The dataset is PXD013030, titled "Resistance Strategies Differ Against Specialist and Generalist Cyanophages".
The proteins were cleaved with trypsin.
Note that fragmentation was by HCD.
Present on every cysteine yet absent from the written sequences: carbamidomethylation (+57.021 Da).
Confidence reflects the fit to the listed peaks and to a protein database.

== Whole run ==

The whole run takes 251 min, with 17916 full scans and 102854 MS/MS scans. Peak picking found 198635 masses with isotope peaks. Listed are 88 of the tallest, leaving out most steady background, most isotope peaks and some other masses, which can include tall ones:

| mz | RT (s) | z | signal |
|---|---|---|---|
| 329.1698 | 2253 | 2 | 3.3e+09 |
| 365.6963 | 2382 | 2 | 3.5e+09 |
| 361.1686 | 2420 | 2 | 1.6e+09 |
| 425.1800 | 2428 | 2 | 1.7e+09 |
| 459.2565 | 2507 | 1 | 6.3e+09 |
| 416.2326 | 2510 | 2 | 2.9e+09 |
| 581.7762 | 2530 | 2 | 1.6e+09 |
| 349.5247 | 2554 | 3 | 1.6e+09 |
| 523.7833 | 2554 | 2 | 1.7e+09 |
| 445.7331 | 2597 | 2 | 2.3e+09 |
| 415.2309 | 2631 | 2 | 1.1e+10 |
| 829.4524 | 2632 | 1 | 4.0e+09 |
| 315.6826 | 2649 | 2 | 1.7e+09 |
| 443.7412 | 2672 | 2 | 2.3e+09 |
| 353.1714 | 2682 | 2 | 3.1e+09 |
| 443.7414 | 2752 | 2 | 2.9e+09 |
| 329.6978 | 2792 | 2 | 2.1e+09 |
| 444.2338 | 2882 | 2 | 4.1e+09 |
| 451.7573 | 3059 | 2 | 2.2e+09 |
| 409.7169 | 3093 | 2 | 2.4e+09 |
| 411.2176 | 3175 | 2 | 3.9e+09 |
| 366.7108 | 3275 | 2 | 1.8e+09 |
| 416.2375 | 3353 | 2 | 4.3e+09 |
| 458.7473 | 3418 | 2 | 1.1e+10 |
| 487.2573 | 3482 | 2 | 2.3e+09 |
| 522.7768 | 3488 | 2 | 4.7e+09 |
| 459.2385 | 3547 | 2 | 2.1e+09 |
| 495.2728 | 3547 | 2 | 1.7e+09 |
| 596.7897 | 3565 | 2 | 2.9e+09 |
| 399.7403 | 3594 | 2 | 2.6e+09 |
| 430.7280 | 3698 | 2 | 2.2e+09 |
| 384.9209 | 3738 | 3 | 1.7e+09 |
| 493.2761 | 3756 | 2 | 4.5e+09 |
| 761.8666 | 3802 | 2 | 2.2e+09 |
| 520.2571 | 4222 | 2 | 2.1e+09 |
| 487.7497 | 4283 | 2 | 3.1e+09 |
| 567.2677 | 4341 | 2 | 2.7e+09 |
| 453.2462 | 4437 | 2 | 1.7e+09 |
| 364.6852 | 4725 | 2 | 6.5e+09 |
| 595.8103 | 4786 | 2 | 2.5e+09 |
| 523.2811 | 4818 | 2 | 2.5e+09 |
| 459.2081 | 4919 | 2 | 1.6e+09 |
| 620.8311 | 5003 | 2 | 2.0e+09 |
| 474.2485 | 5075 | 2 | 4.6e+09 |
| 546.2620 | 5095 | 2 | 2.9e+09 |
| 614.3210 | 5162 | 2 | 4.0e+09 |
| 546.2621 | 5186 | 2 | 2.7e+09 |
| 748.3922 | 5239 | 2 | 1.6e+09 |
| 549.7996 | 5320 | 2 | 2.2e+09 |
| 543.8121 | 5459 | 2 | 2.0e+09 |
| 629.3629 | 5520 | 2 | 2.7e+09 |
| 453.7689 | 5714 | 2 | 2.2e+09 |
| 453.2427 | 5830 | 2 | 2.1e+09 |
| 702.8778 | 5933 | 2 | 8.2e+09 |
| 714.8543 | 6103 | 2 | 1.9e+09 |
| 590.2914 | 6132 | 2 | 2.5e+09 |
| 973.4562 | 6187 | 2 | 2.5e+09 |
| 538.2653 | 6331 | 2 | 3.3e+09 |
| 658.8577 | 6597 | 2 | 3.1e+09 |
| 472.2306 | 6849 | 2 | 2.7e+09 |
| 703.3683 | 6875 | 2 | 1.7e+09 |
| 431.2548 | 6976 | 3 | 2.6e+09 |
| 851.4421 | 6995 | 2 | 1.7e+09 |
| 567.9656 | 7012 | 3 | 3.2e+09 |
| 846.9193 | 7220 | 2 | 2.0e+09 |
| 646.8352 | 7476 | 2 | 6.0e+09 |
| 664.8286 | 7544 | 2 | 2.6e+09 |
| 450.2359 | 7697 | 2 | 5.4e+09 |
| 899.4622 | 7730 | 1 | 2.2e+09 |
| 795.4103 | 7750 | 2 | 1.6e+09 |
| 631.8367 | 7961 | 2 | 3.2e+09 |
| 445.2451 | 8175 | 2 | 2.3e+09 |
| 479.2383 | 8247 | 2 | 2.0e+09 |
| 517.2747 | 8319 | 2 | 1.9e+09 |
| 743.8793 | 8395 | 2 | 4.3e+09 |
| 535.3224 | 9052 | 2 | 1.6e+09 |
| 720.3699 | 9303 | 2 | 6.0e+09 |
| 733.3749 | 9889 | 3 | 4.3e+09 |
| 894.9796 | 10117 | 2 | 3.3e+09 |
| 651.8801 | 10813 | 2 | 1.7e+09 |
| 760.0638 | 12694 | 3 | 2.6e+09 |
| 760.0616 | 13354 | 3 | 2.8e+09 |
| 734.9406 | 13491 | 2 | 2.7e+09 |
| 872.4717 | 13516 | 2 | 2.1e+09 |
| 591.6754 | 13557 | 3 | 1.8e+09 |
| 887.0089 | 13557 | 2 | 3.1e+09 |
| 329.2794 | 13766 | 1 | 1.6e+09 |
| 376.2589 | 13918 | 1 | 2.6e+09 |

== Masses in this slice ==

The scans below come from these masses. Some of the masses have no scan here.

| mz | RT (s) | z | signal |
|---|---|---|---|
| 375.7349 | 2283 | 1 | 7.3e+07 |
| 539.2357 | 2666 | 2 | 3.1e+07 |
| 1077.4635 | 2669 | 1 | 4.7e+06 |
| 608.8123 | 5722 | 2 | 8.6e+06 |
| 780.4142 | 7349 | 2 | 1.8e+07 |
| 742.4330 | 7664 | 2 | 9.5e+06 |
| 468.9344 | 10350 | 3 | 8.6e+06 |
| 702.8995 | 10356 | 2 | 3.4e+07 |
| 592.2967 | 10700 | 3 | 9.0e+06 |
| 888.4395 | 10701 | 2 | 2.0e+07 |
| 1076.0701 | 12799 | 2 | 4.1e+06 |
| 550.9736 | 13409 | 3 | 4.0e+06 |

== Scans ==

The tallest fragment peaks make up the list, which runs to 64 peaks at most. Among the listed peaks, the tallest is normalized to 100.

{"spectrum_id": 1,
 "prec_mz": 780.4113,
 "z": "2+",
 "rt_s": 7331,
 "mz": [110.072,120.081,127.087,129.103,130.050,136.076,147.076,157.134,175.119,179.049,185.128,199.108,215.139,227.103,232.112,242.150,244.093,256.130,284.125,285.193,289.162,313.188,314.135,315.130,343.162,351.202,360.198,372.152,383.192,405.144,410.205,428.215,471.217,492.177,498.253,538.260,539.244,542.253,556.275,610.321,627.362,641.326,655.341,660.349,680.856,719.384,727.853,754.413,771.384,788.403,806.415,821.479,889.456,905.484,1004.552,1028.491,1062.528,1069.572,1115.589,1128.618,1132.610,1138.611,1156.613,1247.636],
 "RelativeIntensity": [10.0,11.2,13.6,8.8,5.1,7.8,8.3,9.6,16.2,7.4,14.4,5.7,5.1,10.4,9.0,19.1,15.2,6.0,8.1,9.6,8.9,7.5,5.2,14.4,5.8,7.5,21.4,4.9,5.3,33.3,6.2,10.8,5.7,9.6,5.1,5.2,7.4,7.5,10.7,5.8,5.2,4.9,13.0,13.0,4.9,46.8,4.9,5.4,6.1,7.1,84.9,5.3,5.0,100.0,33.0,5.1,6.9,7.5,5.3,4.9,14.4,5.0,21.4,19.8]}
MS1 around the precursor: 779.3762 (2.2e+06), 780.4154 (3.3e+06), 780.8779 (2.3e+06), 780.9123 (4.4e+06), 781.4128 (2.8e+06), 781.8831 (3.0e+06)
Rank 1: LAGADQVVSPYVAGGR (confident, 99%)
Ion assignments: {"y1": 175.119, "y3": 289.162, "y4": 360.198, "y7": 719.384, "y8": 806.415, "y9": 905.484, "y10": 1004.552, "y11": 1132.610, "y12": 1247.636, "b2": 185.128, "b3": 242.150, "b4": 313.188, "b5": 428.215, "b6": 556.275, "b7": 655.341, "b8": 754.413, "y8-H2O": 788.403, "y11-NH3": 1115.589, "b5-H2O": 410.205, "b6-H2O": 538.260, "b6-NH3": 539.244, "a2": 157.134, "a4": 285.193, "int DQ": 244.093, "int ADQ": 315.130, "int DQV": 343.162, "int GADQ": 372.152, "Y immonium": 136.076}

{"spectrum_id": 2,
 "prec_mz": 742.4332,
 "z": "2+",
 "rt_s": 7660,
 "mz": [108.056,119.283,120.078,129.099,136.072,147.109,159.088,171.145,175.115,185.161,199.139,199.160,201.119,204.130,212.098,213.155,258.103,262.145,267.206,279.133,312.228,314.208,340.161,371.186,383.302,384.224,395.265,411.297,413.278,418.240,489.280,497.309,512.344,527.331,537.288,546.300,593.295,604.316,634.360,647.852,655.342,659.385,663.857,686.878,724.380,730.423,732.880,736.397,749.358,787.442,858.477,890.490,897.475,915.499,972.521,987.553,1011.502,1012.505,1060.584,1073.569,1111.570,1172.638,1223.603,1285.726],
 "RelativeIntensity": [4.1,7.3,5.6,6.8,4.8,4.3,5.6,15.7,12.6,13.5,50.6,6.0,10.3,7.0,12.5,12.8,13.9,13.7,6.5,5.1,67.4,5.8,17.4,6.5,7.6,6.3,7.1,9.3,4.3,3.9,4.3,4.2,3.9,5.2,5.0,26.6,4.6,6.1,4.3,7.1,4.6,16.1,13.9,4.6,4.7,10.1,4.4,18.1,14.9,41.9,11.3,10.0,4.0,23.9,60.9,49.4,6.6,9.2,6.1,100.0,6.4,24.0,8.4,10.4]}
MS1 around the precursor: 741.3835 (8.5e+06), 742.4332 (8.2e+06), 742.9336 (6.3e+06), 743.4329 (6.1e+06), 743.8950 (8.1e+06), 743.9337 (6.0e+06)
Rank 1: VVLVTGGAGAIGAATAR (confident, 99%)
Ion assignments: {"y4": 418.240, "y5": 489.280, "y6": 546.300, "y7": 659.385, "y8": 730.423, "y9": 787.442, "y10": 858.477, "y11": 915.499, "y12": 972.521, "y13": 1073.569, "y13++": 537.288, "y14": 1172.638, "y15": 1285.726, "b3": 312.228, "b4": 411.297, "b5": 512.344, "y15-H2O++": 634.360, "a4": 383.302, "int LVT": 314.208, "int VLVT": 413.278}

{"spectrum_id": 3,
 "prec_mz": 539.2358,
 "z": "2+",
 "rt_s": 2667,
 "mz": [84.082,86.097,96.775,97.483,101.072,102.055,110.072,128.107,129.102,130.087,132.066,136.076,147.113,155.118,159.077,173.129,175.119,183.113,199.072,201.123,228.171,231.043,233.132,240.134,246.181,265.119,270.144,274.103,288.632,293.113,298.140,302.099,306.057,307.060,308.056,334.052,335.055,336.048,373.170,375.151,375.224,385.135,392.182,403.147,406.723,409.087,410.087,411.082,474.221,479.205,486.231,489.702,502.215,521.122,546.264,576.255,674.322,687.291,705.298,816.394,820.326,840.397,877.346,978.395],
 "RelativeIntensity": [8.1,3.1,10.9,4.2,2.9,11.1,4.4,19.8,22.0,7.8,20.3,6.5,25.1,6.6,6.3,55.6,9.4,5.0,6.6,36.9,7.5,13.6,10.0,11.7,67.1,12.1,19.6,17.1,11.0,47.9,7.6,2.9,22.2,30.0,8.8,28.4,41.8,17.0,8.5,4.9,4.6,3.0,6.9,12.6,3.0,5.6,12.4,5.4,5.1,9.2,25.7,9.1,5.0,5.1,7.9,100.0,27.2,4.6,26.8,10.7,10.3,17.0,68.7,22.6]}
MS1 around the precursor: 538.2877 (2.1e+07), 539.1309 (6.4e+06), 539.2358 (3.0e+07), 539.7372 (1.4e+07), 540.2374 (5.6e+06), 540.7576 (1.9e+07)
Rank 1: VTGDEPGSCR (confident, 99%)
Ion assignments: {"y1": 175.119, "y4": 479.205, "y5": 576.255, "y5++": 288.632, "y6": 705.298, "y7": 820.326, "y8": 877.346, "y9": 978.395, "y9++": 489.702, "b2": 201.123, "b4": 373.170, "b5": 502.215, "y6-H2O": 687.291, "b2-H2O": 183.113, "b3-H2O": 240.134, "a2": 173.129, "a5": 474.221, "int TGD": 274.103, "int GDE": 302.099, "int TGDE": 403.147, "E immonium": 102.055}

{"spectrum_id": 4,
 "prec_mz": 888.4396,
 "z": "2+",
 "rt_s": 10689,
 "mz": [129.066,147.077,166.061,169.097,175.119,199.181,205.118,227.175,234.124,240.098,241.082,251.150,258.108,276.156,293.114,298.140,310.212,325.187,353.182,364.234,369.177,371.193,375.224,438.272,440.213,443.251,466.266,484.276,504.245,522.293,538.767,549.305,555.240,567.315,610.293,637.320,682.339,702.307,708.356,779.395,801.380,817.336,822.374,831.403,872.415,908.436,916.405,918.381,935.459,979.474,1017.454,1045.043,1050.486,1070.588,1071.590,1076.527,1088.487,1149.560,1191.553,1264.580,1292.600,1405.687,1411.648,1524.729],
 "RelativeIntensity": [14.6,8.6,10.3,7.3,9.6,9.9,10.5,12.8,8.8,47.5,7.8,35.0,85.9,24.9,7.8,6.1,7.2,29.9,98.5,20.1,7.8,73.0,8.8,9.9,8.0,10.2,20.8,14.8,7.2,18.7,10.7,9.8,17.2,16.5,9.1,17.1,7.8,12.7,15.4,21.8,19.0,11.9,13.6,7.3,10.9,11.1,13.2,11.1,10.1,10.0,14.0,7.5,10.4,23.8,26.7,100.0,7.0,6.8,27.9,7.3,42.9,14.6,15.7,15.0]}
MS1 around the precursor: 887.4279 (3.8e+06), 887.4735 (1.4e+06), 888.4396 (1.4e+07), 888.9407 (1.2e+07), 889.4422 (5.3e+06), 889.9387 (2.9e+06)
Rank 1: IHLFDVDLPDGNTYR picked at isotope +1 (probable, 90%)
Ion assignments: {"y1": 175.119, "y5": 610.293, "y7": 822.374, "y8": 935.459, "y9": 1050.486, "y10": 1149.560, "y11": 1264.580, "y12": 1411.648, "y13": 1524.729, "y14++": 831.403, "b2": 251.150, "b3": 364.234}

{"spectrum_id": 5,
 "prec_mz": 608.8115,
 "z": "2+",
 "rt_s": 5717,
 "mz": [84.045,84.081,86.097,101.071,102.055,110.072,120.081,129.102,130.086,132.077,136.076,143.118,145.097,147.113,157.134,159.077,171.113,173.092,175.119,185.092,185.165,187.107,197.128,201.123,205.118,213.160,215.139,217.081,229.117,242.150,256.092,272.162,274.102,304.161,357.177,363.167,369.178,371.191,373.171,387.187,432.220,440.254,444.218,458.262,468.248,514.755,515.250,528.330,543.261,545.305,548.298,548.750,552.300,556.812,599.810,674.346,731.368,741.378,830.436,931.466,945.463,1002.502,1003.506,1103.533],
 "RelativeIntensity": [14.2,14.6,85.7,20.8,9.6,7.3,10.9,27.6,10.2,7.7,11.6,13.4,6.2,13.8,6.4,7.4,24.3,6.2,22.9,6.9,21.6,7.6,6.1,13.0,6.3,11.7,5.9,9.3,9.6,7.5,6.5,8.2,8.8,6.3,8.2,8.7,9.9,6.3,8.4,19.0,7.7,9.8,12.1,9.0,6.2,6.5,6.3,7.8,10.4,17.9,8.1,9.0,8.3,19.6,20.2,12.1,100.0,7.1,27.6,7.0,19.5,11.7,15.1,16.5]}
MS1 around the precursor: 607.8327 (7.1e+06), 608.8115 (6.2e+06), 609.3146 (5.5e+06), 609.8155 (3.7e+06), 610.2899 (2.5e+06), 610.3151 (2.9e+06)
Rank 1: LGTDVGELQER (confident, 99%)
Ion assignments: {"y1": 175.119, "y2": 304.161, "y3": 432.220, "y4": 545.305, "y5": 674.346, "y6": 731.368, "y7": 830.436, "y8": 945.463, "y10": 1103.533, "b2": 171.113, "b3": 272.162, "b4": 387.187, "y9-H2O++": 514.755, "y9-NH3++": 515.250, "y10-H2O++": 543.261, "b4-H2O": 369.178, "b5-H2O": 468.248, "a2": 143.118, "precursor-H2O++": 599.810, "int GT": 159.077, "int TD": 217.081, "int LQ": 242.150, "int GTD-H2O": 256.092, "int GTD": 274.102, "int ELQ": 371.191, "int GTDV": 373.171, "E-H2O immonium": 84.045, "L/I immonium": 86.097, "Q immonium": 101.071, "E immonium": 102.055}

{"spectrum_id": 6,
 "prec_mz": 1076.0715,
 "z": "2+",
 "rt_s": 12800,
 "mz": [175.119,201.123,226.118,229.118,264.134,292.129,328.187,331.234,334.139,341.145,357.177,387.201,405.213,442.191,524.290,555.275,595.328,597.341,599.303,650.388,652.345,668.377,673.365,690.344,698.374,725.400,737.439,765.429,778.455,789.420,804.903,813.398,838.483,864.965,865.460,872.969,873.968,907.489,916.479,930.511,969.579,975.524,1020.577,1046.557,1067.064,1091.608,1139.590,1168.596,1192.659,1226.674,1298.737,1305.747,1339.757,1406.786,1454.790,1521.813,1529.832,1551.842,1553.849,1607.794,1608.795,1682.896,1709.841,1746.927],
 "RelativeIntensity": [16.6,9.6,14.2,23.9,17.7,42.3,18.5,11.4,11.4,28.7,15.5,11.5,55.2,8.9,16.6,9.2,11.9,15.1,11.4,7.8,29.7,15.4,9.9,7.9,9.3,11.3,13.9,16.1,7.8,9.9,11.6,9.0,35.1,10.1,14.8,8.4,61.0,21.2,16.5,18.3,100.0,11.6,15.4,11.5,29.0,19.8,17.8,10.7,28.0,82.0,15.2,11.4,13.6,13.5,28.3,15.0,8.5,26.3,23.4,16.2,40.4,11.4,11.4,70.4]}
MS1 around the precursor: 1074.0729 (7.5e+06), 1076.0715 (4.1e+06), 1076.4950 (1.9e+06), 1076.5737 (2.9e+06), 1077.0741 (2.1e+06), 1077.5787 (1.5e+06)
Rank 1: QYLPQDTLTAIEQYGVAIK (confident, 98%)
Ion assignments: {"y3": 331.234, "y6": 650.388, "y8": 907.489, "y9": 1020.577, "y10": 1091.608, "y11": 1192.659, "y12": 1305.747, "y13": 1406.786, "y14": 1521.813, "y16": 1746.927, "y16++": 873.968, "y17++": 930.511, "b2": 292.129, "b3": 405.213, "y16-H2O++": 864.965, "y16-NH3++": 865.460, "b3-H2O": 387.201, "a2": 264.134, "precursor-H2O++": 1067.064, "int PQD": 341.145, "int PQDT": 442.191, "int PQDTL": 555.275}

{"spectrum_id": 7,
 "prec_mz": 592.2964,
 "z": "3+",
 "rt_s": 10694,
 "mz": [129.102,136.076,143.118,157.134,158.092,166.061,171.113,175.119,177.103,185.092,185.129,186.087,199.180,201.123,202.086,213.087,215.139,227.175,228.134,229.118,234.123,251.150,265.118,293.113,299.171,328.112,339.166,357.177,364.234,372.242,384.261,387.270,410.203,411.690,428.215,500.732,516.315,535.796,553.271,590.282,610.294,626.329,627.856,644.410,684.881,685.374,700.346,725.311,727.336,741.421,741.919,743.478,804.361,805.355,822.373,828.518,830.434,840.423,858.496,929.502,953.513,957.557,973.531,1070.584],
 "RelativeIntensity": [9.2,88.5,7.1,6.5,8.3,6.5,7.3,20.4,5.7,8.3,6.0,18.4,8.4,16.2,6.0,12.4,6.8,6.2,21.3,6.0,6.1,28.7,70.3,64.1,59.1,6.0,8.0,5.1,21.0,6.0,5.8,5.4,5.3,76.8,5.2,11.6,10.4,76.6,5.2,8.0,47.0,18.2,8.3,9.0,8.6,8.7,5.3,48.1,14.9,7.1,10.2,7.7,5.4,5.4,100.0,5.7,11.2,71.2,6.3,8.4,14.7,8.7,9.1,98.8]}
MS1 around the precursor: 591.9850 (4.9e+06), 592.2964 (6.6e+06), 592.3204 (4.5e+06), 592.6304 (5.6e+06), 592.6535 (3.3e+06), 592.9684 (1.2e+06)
Rank 1: IHLFDVDLPDGNTYR (confident, 99%)
Ion assignments: {"y1": 175.119, "y4": 553.271, "y5": 610.294, "y7": 822.373, "y7++": 411.690, "b2": 251.150, "b3": 364.234, "b5": 626.329, "b7": 840.423, "b8": 953.513, "y1-NH3": 158.092, "y7-H2O": 804.361, "int PD-CO": 185.092, "int DL-CO": 201.123, "int PD": 213.087, "int DL": 229.118, "int TY": 265.118, "Y immonium": 136.076}

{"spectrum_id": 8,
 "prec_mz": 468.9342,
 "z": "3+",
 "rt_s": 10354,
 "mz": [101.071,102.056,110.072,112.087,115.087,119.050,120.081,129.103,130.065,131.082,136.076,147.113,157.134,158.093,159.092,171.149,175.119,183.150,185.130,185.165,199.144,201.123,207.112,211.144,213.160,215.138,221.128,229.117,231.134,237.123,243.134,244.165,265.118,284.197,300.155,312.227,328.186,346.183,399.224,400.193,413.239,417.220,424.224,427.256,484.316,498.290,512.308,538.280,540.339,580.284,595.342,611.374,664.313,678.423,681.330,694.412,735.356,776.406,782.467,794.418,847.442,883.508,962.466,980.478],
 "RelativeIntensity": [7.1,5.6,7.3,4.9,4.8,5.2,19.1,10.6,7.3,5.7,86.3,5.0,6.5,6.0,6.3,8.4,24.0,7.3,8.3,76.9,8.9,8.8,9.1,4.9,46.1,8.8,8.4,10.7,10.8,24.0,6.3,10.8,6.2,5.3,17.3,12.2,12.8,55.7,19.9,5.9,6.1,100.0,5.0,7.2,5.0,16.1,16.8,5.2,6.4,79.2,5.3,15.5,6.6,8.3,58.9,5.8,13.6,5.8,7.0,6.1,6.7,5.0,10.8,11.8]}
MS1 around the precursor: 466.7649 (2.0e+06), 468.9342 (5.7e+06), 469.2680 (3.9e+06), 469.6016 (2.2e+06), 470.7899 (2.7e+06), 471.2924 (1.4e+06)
Rank 1: IVVLDALTYAGNR (confident, 99%)
Ion assignments: {"y1": 175.119, "y3": 346.183, "y4": 417.220, "y5": 580.284, "y6": 681.330, "y7": 794.418, "y9": 980.478, "b2": 213.160, "b3": 312.227, "b5": 540.339, "b6": 611.374, "y1-NH3": 158.093, "y4-NH3": 400.193, "y7-H2O": 776.406, "y8-H2O": 847.442, "y8-H2O++": 424.224, "y9-H2O": 962.466, "y10-H2O++": 538.280, "a2": 185.165, "int AL-CO": 157.134, "int VV-CO": 171.149, "int AL": 185.130, "int VV": 199.144, "int LD-CO": 201.123, "int LT": 215.138, "int LD": 229.117, "int TY-CO": 237.123, "int TY": 265.118, "int LDA": 300.155, "int VLD": 328.186, "int VLDA": 399.224, "int LDAL": 413.239, "int VVLD": 427.256, "R-NH3 immonium": 112.087, "Y immonium": 136.076}

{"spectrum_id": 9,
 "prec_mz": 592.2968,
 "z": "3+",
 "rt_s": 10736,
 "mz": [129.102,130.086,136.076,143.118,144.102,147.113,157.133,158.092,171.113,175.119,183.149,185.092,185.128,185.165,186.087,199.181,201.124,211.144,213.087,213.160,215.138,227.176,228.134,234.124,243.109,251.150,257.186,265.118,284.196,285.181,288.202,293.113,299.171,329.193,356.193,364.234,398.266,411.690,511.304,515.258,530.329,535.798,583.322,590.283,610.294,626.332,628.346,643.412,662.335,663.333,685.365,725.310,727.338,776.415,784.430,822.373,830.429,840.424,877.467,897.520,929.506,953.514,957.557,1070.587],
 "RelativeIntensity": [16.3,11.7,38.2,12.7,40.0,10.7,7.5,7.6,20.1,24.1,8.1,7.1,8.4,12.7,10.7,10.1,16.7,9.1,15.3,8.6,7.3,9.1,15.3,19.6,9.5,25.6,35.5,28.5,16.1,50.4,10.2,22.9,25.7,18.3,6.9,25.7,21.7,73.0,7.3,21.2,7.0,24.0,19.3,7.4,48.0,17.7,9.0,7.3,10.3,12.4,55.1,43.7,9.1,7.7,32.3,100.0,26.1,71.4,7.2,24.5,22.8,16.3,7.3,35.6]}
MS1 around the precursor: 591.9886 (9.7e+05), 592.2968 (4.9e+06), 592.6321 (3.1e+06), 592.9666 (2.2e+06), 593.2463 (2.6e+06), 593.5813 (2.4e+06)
The same precursor as scan 7. Shared peaks include scan 7's b3, b5, b7, b8, y1, y5, y7 and y7++.
Rank 1: IHLFDVDLPDGNTYR (confident, 99%)
Ion assignments: {"y1": 175.119, "y5": 610.294, "y7": 822.373, "y7++": 411.690, "b2": 251.150, "b3": 364.234, "b4": 511.304, "b5": 626.332, "b7": 840.424, "b8": 953.514, "y1-NH3": 158.092, "Y immonium": 136.076}

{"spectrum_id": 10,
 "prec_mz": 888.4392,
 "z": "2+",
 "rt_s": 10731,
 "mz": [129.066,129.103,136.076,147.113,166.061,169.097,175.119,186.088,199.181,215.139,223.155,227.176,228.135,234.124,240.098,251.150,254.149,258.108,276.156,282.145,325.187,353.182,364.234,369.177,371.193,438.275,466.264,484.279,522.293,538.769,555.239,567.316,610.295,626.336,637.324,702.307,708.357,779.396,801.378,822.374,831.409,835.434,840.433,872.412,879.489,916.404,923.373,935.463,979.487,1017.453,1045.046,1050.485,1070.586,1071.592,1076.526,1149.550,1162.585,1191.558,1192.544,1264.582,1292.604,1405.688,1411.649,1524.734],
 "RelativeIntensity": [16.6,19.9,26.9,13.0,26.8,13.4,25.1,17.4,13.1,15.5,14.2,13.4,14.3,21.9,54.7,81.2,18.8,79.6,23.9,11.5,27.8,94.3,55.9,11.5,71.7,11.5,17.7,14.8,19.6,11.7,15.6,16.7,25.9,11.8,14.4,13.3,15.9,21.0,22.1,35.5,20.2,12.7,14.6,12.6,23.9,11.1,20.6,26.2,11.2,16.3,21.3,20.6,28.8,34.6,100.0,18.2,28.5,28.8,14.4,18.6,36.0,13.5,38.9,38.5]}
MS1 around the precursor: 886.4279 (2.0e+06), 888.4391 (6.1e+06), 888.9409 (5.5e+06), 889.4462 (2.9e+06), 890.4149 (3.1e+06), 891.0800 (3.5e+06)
Rank 1: IHLFDVDLPDGNTYR picked at isotope +1 (probable, 90%)
Ion assignments: {"y1": 175.119, "y5": 610.295, "y7": 822.374, "y8": 935.463, "y9": 1050.485, "y10": 1149.550, "y11": 1264.582, "y12": 1411.649, "y13": 1524.734, "b2": 251.150, "b3": 364.234, "b5": 626.336, "b7": 840.433, "a2": 223.155, "Y immonium": 136.076}

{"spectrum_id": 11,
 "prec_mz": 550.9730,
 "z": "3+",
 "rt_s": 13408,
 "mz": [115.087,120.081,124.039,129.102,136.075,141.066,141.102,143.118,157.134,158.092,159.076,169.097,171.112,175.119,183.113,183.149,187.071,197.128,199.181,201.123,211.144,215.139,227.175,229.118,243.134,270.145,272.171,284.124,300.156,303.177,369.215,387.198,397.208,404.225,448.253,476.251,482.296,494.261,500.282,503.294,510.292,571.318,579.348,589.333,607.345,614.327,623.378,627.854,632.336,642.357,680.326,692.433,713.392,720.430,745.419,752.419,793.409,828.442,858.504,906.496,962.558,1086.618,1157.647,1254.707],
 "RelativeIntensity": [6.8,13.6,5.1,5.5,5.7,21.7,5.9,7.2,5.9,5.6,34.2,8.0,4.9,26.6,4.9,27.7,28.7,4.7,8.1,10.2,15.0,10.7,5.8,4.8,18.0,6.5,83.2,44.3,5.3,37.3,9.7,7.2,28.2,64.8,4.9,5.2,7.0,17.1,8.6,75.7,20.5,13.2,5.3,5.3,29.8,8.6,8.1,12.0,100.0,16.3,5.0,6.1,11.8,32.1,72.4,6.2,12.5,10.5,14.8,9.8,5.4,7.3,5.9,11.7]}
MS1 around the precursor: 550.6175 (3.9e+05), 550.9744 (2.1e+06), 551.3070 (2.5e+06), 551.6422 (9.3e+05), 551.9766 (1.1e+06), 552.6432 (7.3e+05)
Rank 1: IPDAPWLLDR[Methyl]ERR (unlikely, 25%); IPDAPWLLDRER[Methyl]R (unlikely, 25%); IPDAPWLLD[Methyl]RERR (unlikely, 20%); IPDAPWLLDRE[Methyl]RR (unlikely, 20%)
The site of the modification is ambiguous.
Ion assignments (best match): {"y1": 175.119, "y5": 745.419, "y6": 858.504, "y8": 1157.647, "y9": 1254.707, "y9++": 627.854, "b2": 211.144, "b4": 397.208, "b5": 494.261, "b7": 793.409, "b8": 906.496, "y1-NH3": 158.092, "b5-H2O": 476.251, "a2": 183.149, "a4": 369.215, "int PDA": 284.124}

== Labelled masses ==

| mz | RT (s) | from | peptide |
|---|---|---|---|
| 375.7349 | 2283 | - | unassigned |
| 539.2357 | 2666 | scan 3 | VTGDEPGSCR |
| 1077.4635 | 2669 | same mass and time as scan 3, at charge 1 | VTGDEPGSCR |
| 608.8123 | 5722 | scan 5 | LGTDVGELQER |
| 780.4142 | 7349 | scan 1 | LAGADQVVSPYVAGGR |
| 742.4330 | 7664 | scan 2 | VVLVTGGAGAIGAATAR |
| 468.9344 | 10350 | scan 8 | IVVLDALTYAGNR |
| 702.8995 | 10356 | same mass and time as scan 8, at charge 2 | IVVLDALTYAGNR |
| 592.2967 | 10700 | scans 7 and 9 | IHLFDVDLPDGNTYR |
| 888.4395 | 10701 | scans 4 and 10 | IHLFDVDLPDGNTYR picked at isotope +1 |
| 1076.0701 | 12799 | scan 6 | QYLPQDTLTAIEQYGVAIK |
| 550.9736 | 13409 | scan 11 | IPDAPWLLDR[Methyl]ERR (site uncertain) |